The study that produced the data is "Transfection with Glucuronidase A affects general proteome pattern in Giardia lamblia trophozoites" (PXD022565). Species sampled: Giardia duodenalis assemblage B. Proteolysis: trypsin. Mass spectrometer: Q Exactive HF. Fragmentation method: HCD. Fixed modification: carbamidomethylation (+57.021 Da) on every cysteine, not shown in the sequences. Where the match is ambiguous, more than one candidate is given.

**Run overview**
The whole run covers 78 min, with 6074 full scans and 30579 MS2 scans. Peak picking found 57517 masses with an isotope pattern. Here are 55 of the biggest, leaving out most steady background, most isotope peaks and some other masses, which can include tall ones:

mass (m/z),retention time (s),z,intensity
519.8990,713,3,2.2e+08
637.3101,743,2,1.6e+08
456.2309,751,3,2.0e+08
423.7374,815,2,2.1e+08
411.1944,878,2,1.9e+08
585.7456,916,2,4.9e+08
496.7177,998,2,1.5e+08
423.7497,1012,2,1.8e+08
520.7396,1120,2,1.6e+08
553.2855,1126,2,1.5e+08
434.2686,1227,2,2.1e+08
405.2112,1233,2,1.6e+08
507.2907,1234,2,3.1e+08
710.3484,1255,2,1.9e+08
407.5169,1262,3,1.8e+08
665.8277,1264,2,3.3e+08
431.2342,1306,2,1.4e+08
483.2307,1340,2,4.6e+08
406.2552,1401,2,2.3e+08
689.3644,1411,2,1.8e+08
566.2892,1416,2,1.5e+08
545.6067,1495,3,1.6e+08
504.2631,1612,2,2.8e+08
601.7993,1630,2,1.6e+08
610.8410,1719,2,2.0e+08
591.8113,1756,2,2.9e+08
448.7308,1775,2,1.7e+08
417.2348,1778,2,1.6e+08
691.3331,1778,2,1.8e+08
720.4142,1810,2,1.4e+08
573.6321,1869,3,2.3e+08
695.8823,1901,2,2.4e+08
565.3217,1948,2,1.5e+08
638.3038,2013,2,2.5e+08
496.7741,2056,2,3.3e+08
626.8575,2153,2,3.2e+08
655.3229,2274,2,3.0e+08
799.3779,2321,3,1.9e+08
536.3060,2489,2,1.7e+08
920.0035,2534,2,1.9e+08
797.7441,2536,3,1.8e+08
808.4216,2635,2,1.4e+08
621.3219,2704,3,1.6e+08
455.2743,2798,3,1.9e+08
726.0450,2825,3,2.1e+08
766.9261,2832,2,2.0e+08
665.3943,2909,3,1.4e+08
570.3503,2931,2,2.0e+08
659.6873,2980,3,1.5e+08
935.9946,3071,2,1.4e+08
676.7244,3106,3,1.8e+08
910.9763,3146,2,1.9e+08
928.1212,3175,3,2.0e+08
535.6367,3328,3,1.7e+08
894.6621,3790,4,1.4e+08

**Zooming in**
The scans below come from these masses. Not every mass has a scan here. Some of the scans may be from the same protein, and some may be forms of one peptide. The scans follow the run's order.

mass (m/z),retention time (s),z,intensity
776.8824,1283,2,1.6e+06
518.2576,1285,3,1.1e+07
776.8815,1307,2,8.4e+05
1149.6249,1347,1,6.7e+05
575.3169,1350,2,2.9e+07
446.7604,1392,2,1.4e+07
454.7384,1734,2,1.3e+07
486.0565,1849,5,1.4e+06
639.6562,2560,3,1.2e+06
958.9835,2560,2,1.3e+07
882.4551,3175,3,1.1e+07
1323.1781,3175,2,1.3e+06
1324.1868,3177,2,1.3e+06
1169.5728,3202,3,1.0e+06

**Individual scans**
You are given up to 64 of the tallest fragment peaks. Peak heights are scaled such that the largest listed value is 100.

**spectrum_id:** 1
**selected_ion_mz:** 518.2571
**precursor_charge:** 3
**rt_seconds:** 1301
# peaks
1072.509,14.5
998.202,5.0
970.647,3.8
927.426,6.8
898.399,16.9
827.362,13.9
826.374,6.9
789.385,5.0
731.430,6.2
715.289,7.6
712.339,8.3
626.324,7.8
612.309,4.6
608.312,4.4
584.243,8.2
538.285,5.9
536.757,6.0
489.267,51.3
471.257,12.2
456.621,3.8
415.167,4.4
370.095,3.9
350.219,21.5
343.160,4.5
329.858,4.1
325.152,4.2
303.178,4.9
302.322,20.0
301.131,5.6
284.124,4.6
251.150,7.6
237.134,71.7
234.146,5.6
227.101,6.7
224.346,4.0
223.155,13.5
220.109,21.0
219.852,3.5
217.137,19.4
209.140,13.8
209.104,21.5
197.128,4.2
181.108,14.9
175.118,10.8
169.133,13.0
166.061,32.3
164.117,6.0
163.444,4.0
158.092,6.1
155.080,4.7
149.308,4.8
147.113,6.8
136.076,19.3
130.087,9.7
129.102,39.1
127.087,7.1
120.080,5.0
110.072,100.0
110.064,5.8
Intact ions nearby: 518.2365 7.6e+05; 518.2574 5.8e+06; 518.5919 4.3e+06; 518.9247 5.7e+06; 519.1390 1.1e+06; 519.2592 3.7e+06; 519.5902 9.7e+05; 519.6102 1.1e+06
Fragment ions: 147.113 [y(1)]; 234.146 [y(2)]; 489.267 [y(5)]; 626.324 [y(6)]; 789.385 [y(7)]; 1072.509 [y(10)]; 536.757 [y(10) 2+]; 237.134 [b(2)]; 350.219 [b(3)]; 538.285 [b(5)]; 927.426 [b(8)]; 129.102 [y(1)-H2O]; 130.087 [y(1)-NH3]; 471.257 [y(5)-H2O]; 608.312 [y(6)-H2O]; 110.064 [b(2)-H2O 2+]; 209.140 [a(2)]; 127.087 [GP-CO internal]; 155.080 [GP internal]; 223.155 [HI-CO internal]; 227.101 [PE internal]; 251.150 [HI internal]; 284.124 [GPE internal]; 301.131 [YH internal]; 343.160 [PGTS internal]; 415.167 [MGPE internal]; 110.072 [imm H]; 136.076 [imm Y]
ID: VHIMGPEYHPGTSK - 0.99

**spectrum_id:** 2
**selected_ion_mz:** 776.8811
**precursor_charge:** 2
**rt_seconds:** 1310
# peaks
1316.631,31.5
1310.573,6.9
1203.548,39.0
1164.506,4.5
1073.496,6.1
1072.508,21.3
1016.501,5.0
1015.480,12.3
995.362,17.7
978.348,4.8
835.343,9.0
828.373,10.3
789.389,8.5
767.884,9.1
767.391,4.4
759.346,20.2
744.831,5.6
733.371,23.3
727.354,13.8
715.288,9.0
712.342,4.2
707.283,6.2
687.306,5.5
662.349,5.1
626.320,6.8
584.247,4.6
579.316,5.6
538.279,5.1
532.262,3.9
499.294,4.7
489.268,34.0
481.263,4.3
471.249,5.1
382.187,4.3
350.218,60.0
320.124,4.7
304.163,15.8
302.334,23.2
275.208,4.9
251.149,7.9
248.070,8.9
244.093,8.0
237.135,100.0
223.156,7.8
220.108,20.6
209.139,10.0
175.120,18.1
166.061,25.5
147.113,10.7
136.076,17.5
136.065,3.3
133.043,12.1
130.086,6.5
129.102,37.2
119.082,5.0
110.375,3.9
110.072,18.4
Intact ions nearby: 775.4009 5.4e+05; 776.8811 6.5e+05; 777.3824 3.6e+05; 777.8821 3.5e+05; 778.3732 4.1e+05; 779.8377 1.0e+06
Same neutral mass as scan 1, at another charge and at about the same time. Recurring here: scan 1's b(2), b(3), b(5), y(1), y(5), y(6), y(7) and y(10).
Fragment ions: 147.113 [y(1)]; 489.268 [y(5)]; 626.320 [y(6)]; 789.389 [y(7)]; 1015.480 [y(9)]; 1072.508 [y(10)]; 1203.548 [y(11)]; 1316.631 [y(12)]; 727.354 [y(13) 2+]; 237.135 [b(2)]; 350.218 [b(3)]; 481.263 [b(4)]; 538.279 [b(5)]; 129.102 [y(1)-H2O]; 130.086 [y(1)-NH3]; 209.139 [a(2)]; 767.884 [p-H2O 2+]; 223.156 [HI-CO internal]; 251.149 [HI internal]; 110.072 [imm H]; 136.076 [imm Y]
ID: VHIMGPEYHPGTSK - 0.99

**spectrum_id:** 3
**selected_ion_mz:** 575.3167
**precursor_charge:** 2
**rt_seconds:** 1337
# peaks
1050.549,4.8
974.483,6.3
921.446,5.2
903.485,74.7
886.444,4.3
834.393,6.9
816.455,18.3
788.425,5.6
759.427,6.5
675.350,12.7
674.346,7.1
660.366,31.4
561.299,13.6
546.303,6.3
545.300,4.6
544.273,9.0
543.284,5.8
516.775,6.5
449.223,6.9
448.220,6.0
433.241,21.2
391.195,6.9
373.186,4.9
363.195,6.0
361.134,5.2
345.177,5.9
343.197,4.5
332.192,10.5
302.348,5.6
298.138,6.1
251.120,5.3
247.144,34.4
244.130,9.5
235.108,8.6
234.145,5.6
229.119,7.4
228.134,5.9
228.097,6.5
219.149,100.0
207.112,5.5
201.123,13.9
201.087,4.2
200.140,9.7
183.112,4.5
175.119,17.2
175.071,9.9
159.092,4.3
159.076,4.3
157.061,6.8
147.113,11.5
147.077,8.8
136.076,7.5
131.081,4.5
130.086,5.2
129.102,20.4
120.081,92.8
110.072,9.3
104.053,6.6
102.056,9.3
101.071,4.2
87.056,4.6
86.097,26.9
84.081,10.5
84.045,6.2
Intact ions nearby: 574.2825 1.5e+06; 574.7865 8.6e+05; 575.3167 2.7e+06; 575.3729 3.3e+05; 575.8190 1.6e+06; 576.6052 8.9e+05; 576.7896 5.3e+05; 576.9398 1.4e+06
Fragment ions: 147.113 [y(1)]; 332.192 [y(3)]; 433.241 [y(4)]; 561.299 [y(5)]; 660.366 [y(6)]; 759.427 [y(7)]; 816.455 [y(8)]; 903.485 [y(9)]; 1050.549 [y(10)]; 247.144 [b(2)]; 391.195 [b(4)]; 129.102 [y(1)-H2O]; 130.086 [y(1)-NH3]; 543.284 [y(5)-H2O]; 544.273 [y(5)-NH3]; 516.775 [y(10)-H2O 2+]; 373.186 [b(4)-H2O]; 219.149 [a(2)]; 131.081 [TG-CO internal]; 159.076 [TG internal]; 200.140 [VQ-CO internal]; 207.112 [FS-CO internal]; 228.134 [VQ internal]; 235.108 [FS internal]; 244.130 [SGV internal]; 343.197 [SGVV internal]; 84.045 [imm Q-NH3]; 84.081 [imm K-NH3]; 101.071 [imm Q]; 120.081 [imm F]
ID: VFSGVVQTGQK - 0.99

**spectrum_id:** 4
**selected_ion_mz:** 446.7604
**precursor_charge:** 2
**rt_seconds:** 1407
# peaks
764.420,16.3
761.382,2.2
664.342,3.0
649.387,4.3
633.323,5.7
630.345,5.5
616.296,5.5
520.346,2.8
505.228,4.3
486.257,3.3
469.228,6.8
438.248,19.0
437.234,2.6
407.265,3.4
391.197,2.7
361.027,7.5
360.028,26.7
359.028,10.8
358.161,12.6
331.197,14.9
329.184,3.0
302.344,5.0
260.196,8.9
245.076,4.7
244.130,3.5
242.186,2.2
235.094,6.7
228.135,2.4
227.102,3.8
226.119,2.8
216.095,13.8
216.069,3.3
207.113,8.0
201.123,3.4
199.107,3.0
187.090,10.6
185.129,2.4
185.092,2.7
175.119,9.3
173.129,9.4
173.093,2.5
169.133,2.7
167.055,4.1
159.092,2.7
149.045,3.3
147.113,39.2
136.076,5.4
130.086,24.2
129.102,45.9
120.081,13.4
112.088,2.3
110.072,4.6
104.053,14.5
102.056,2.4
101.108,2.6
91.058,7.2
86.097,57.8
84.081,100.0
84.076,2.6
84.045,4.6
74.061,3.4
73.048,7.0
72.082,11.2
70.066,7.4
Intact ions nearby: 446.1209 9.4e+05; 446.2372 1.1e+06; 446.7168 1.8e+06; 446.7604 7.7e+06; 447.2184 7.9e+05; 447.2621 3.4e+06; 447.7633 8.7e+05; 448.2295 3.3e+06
Fragment ions: 147.113 [y(1)]; 260.196 [y(2)]; 407.265 [y(3)]; 520.346 [y(4)]; 649.387 [y(5)]; 764.420 [y(6)]; 244.130 [b(2)]; 486.257 [b(4)]; 633.323 [b(5)]; 129.102 [y(1)-H2O]; 130.086 [y(1)-NH3]; 242.186 [y(2)-H2O]; 226.119 [b(2)-H2O]; 227.102 [b(2)-NH3]; 469.228 [b(4)-NH3]; 616.296 [b(5)-NH3]; 101.108 [a(1)]; 438.248 [p-NH3 2+]; 358.161 [DEL internal]; 505.228 [DELF internal]; 84.045 [imm E-H2O]; 84.081 [imm K-NH3]; 86.097 [imm L/I]; 102.056 [imm E]; 120.081 [imm F]
ID: KDELFIK - 0.99

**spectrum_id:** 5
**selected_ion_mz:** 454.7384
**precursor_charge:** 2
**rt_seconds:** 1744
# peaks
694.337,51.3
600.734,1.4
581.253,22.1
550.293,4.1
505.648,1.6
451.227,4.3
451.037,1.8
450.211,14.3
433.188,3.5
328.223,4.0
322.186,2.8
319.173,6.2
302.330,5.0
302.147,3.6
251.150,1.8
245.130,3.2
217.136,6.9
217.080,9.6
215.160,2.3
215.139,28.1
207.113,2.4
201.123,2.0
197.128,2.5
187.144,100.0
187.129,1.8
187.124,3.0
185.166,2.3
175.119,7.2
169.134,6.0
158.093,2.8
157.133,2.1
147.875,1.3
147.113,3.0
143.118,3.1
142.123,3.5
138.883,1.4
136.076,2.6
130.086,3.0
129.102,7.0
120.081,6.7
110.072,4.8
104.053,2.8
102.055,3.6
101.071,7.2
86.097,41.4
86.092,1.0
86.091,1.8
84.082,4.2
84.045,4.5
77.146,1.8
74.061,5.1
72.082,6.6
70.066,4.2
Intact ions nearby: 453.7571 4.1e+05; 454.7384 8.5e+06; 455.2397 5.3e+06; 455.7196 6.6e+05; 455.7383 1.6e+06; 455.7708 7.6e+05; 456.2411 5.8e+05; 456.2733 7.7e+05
Fragment ions: 175.119 [y(1)]; 319.173 [y(3)]; 450.211 [y(4)]; 581.253 [y(5)]; 694.337 [y(6)]; 215.139 [b(2)]; 328.223 [b(3)]; 158.093 [y(1)-NH3]; 302.147 [y(3)-NH3]; 433.188 [y(4)-NH3]; 197.128 [b(2)-H2O]; 74.061 [a(1)]; 187.144 [a(2)]; 217.136 [LM-CO internal]; 245.130 [LM internal]; 86.097 [imm L/I]; 104.053 [imm M]
ID: TILMMGSR - 0.99

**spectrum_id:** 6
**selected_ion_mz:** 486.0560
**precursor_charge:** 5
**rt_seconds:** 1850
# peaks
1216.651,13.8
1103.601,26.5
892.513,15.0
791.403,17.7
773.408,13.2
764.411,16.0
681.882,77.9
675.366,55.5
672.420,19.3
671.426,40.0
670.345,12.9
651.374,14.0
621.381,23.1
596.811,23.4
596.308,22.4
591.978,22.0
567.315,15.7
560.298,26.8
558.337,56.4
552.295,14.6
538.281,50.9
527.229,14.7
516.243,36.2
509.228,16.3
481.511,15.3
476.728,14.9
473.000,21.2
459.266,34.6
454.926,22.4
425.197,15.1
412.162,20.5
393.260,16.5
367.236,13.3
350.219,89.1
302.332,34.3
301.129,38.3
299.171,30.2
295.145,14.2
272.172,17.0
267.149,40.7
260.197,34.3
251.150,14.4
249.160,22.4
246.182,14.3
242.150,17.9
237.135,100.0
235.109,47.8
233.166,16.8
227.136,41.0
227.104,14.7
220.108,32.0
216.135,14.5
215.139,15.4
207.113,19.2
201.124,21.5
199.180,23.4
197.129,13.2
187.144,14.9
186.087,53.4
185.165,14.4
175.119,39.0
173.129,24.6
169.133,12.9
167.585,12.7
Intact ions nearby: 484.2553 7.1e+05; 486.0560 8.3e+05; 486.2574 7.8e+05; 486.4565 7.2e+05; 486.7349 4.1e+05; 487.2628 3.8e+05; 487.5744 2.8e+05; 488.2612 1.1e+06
Against scan 1, this peptide measures about 873.49 Da heavier. Recurring here: scan 1's b(2), b(3) and b(5).
Fragment ions: 260.197 [y(2)]; 764.411 [y(6)]; 892.513 [y(7)]; 681.882 [y(12) 2+]; 454.926 [y(12) 3+]; 237.135 [b(2)]; 350.219 [b(3)]; 538.281 [b(5)]; 527.229 [PEYH internal]
ID: VHIMGPEYHPGTSKKDELFIK - 0.90

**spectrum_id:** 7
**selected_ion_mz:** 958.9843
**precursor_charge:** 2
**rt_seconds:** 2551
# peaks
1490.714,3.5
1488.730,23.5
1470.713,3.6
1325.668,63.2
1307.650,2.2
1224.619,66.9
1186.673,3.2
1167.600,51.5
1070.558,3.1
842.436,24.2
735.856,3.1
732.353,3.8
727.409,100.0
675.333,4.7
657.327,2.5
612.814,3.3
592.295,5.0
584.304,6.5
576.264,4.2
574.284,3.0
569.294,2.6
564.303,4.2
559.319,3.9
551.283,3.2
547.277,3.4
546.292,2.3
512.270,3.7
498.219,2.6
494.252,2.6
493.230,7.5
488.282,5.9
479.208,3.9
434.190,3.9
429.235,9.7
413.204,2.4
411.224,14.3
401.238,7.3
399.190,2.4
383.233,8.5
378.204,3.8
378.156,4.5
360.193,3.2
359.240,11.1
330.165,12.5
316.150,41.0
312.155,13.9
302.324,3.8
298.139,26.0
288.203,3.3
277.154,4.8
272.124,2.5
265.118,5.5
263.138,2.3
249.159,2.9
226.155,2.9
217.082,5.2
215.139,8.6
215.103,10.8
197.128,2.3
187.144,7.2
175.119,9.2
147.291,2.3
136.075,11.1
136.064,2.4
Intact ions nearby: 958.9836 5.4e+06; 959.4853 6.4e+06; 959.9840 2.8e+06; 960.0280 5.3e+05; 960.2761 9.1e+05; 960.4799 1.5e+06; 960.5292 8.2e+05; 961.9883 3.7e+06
Fragment ions: 175.119 [y(1)]; 288.203 [y(2)]; 359.240 [y(3)]; 488.282 [y(4)]; 559.319 [y(5)]; 727.409 [y(7)]; 842.436 [y(8)]; 1167.600 [y(11)]; 584.304 [y(11) 2+]; 1224.619 [y(12)]; 612.814 [y(12) 2+]; 1325.668 [y(13)]; 1488.730 [y(14)]; 215.103 [b(2)]; 316.150 [b(3)]; 429.235 [b(4)]; 592.295 [b(5)]; 1307.650 [y(13)-H2O]; 1470.713 [y(14)-H2O]; 298.139 [b(3)-H2O]; 411.224 [b(4)-H2O]; 574.284 [b(5)-H2O]; 675.333 [b(6)-H2O]; 732.353 [b(7)-H2O]; 401.238 [a(4)]; 564.303 [a(5)]; 187.144 [TL-CO internal]; 197.128 [TL-H2O internal]; 215.139 [TL internal]; 217.082 [DT internal]; 249.159 [LY-CO internal]; 265.118 [YT internal]; 272.124 [AAE internal]; 277.154 [LY internal]; 312.155 [DTL-H2O internal]; 330.165 [DTL internal]; 360.193 [TLY-H2O internal]; 378.204 [TLY internal]; 493.230 [DTLY internal]; 136.075 [imm Y]
ID: VDTLYTGPLDDPAAEAIR - 0.99

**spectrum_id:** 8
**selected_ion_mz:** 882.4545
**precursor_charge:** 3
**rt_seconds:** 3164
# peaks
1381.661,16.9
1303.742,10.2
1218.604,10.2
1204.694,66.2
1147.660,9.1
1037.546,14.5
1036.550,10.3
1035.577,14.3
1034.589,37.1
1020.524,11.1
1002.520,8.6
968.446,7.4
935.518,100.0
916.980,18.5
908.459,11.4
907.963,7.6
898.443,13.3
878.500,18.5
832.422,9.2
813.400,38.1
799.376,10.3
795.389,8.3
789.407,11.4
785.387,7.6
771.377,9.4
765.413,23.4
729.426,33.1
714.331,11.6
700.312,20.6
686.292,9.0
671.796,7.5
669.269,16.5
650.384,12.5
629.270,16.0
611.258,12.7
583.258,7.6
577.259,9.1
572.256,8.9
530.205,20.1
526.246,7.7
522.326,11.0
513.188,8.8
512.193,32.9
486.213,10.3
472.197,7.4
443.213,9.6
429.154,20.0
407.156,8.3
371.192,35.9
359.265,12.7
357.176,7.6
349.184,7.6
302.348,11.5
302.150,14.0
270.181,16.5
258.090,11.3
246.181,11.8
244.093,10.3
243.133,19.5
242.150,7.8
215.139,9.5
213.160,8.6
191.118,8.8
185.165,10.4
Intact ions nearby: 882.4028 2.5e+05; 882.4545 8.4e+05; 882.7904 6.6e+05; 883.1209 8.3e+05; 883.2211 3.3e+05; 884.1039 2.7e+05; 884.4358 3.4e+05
Fragment ions: 246.181 [y(2)]; 359.265 [y(3)]; 522.326 [y(4)]; 650.384 [y(5)]; 765.413 [y(6)]; 878.500 [y(7)]; 935.518 [y(8)]; 1034.589 [y(9)]; 1147.660 [y(10)]; 1204.694 [y(11)]; 916.980 [y(17) 2+]; 243.133 [b(2)]; 371.192 [b(3)]; 714.331 [b(6)]; 813.400 [b(7)]; 908.459 [y(17)-NH3 2+]; 795.389 [b(7)-H2O]; 215.139 [a(2)]; 185.165 [LV-CO internal]; 213.160 [LV internal]; 242.150 [QI internal]; 244.093 [DQ internal]; 258.090 [PC internal]; 270.181 [VGL internal]; 357.176 [QID internal]; 407.156 [DQY internal]; 429.154 [PCGN internal]; 443.213 [IDDV internal]; 530.205 [PCGNT internal]; 629.270 [PCGNTV internal]
ID: IEQIDDVPCGNTVGLVGIDQYLVK - 0.99

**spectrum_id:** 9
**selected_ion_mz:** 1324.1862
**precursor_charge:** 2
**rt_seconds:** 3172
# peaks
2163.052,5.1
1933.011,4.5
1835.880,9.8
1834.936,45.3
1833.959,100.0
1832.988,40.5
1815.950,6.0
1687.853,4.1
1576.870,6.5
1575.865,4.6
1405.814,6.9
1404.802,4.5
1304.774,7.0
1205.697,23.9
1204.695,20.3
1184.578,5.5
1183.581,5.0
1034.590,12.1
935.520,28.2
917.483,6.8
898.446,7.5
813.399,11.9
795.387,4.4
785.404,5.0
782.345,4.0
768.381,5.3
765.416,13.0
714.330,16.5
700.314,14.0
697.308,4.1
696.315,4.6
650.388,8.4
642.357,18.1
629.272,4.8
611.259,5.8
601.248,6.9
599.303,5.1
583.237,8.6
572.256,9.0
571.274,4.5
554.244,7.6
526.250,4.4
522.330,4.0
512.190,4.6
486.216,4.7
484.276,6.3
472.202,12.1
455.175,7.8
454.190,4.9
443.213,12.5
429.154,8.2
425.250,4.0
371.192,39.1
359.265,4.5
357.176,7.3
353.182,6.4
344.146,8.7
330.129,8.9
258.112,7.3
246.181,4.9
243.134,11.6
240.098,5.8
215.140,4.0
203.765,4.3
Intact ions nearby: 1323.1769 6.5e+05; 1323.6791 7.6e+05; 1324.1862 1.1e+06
Fragment ions: 246.181 [y(2)]; 359.265 [y(3)]; 522.330 [y(4)]; 650.388 [y(5)]; 765.416 [y(6)]; 935.520 [y(8)]; 1034.590 [y(9)]; 1204.695 [y(11)]; 1404.802 [y(13)]; 1576.870 [y(15)]; 917.483 [y(17) 2+]; 1933.011 [y(18)]; 2163.052 [y(20)]; 243.134 [b(2)]; 371.192 [b(3)]; 484.276 [b(4)]; 599.303 [b(5)]; 714.330 [b(6)]; 813.399 [b(7)]; 353.182 [b(3)-H2O]; 696.315 [b(6)-H2O]; 697.308 [b(6)-NH3]; 795.387 [b(7)-H2O]; 215.140 [a(2)]; 785.404 [a(7)]; 330.129 [DDV internal]; 344.146 [IDD internal]; 357.176 [QID internal]; 443.213 [IDDV internal]; 472.202 [QIDD internal]; 486.216 [EQID internal]; 1205.697 [y(11) 13C]; 1405.814 [y(13) 13C]
ID: IEQIDDVPCGN(deam)TVGLVGIDQYLVK picked at isotope +1 - 0.90

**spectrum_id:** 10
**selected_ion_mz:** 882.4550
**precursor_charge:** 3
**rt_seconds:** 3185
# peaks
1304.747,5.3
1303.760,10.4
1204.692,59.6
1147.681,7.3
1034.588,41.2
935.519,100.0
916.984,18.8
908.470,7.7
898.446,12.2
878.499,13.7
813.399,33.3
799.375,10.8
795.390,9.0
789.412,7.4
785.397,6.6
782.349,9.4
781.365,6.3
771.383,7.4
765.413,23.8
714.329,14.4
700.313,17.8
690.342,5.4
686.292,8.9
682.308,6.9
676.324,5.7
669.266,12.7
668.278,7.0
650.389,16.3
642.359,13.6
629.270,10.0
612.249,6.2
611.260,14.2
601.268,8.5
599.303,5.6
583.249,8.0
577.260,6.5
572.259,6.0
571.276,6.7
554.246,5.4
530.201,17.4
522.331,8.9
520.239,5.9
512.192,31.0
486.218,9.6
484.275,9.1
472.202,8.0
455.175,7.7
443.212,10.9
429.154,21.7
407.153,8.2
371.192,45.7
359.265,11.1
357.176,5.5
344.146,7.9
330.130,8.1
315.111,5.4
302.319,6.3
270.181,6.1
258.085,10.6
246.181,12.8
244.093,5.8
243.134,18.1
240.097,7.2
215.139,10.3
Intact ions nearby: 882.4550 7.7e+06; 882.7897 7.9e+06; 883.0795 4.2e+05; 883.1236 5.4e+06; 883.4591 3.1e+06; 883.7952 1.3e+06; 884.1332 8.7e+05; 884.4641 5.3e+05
The same precursor as scan 8 and at about the same time. Recurring here: that scan's y(5), y(6), y(7), y(8), y(9), y(10), y(11) and y(17) 2+.
Fragment ions: 246.181 [y(2)]; 359.265 [y(3)]; 522.331 [y(4)]; 650.389 [y(5)]; 765.413 [y(6)]; 878.499 [y(7)]; 935.519 [y(8)]; 1034.588 [y(9)]; 1147.681 [y(10)]; 1204.692 [y(11)]; 1303.760 [y(12)]; 916.984 [y(17) 2+]; 243.134 [b(2)]; 371.192 [b(3)]; 484.275 [b(4)]; 599.303 [b(5)]; 714.329 [b(6)]; 813.399 [b(7)]; 908.470 [y(17)-NH3 2+]; 795.390 [b(7)-H2O]; 215.139 [a(2)]; 244.093 [DQ internal]; 270.181 [VGL internal]; 315.111 [PCG internal]; 330.130 [DDV internal]; 344.146 [IDD internal]; 357.176 [QID internal]; 407.153 [DQY internal]; 429.154 [PCGN internal]; 443.212 [IDDV internal]; 472.202 [QIDD internal]; 486.218 [EQID internal]; 520.239 [IDQY internal]; 530.201 [PCGNT internal]; 629.270 [PCGNTV internal]
ID: IEQIDDVPCGNTVGLVGIDQYLVK - 0.99

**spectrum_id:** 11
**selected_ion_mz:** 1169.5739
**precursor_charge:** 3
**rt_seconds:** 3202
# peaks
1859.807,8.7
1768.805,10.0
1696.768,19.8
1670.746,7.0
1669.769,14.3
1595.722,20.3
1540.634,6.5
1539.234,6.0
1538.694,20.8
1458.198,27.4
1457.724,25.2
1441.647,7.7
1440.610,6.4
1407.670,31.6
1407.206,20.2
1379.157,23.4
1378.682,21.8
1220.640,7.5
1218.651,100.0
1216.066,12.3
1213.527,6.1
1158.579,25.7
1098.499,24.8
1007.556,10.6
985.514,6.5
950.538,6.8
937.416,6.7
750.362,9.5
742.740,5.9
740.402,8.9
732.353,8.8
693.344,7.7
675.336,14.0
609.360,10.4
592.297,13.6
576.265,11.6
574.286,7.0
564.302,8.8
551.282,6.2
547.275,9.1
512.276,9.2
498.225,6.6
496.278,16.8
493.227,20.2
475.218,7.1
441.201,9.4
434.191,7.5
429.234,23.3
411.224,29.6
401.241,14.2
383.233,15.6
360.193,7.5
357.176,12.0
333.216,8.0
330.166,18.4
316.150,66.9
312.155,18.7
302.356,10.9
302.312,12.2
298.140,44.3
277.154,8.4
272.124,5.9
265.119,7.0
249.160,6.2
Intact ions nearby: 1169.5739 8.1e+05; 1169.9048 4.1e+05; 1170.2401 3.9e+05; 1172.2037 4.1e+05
Fragment ions: 333.216 [y(3)]; 496.278 [y(4)]; 609.360 [y(5)]; 740.402 [y(6)]; 950.538 [y(8)]; 1007.556 [y(9)]; 1218.651 [y(11)]; 1158.579 [y(21) 2+]; 1378.682 [y(25) 2+]; 1407.206 [y(26) 2+]; 1457.724 [y(27) 2+]; 1539.234 [y(28) 2+]; 316.150 [b(3)]; 429.234 [b(4)]; 592.297 [b(5)]; 693.344 [b(6)]; 750.362 [b(7)]; 298.140 [b(3)-H2O]; 411.224 [b(4)-H2O]; 574.286 [b(5)-H2O]; 675.336 [b(6)-H2O]; 732.353 [b(7)-H2O]; 401.241 [a(4)]; 564.302 [a(5)]; 249.160 [LY-CO internal]; 265.119 [YT internal]; 272.124 [AAE internal]; 277.154 [LY internal]; 312.155 [DTL-H2O internal]; 330.166 [DTL internal]; 441.201 [PLDD internal]; 493.227 [DTLY internal]
ID: VDTLYTGPLDDPAAEAIRNCDPNGPLMLYVSK picked at isotope +1 - 0.90

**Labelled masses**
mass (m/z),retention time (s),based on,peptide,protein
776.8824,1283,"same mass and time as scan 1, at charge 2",VHIMGPEYHPGTSK,Protein Translation Elongation factor 2 (EF-2) (A0A132NX19)
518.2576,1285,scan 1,VHIMGPEYHPGTSK,Protein Translation Elongation factor 2 (EF-2) (A0A132NX19)
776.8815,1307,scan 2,VHIMGPEYHPGTSK,Protein Translation Elongation factor 2 (EF-2) (A0A132NX19)
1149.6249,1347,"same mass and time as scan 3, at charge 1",VFSGVVQTGQK,Protein Translation Elongation factor 2 (EF-2) (A0A132NX19)
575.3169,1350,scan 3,VFSGVVQTGQK,Protein Translation Elongation factor 2 (EF-2) (A0A132NX19)
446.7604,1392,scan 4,KDELFIK,Protein Translation Elongation factor 2 (EF-2) (A0A132NX19)
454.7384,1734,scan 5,TILMMGSR,Protein Translation Elongation factor 2 (EF-2) (A0A132NX19)
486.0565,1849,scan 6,VHIMGPEYHPGTSKKDELFIK,Protein Translation Elongation factor 2 (EF-2) (A0A132NX19)
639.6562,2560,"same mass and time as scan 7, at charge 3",VDTLYTGPLDDPAAEAIR,Protein Translation Elongation factor 2 (EF-2) (A0A132NX19)
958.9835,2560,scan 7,VDTLYTGPLDDPAAEAIR,Protein Translation Elongation factor 2 (EF-2) (A0A132NX19)
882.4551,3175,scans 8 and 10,IEQIDDVPCGNTVGLVGIDQYLVK,Protein Translation Elongation factor 2 (EF-2) (A0A132NX19)
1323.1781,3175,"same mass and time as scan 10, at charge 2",IEQIDDVPCGNTVGLVGIDQYLVK,Protein Translation Elongation factor 2 (EF-2) (A0A132NX19)
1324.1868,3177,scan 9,IEQIDDVPCGN(deam)TVGLVGIDQYLVK picked at isotope +1,Protein Translation Elongation factor 2 (EF-2) (A0A132NX19)
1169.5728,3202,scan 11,VDTLYTGPLDDPAAEAIRNCDPNGPLMLYVSK picked at isotope +1,Protein Translation Elongation factor 2 (EF-2) (A0A132NX19)

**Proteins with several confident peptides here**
- Scans 1, 2, 3, 4, 5, 6, 7, 8, 9, 10 and 11: 8 peptides of Protein Translation Elongation factor 2 (EF-2) (QR46_1356, A0A132NX19). These scans cover residues 401-432, 448-479 and 484-515 of its 898 residues.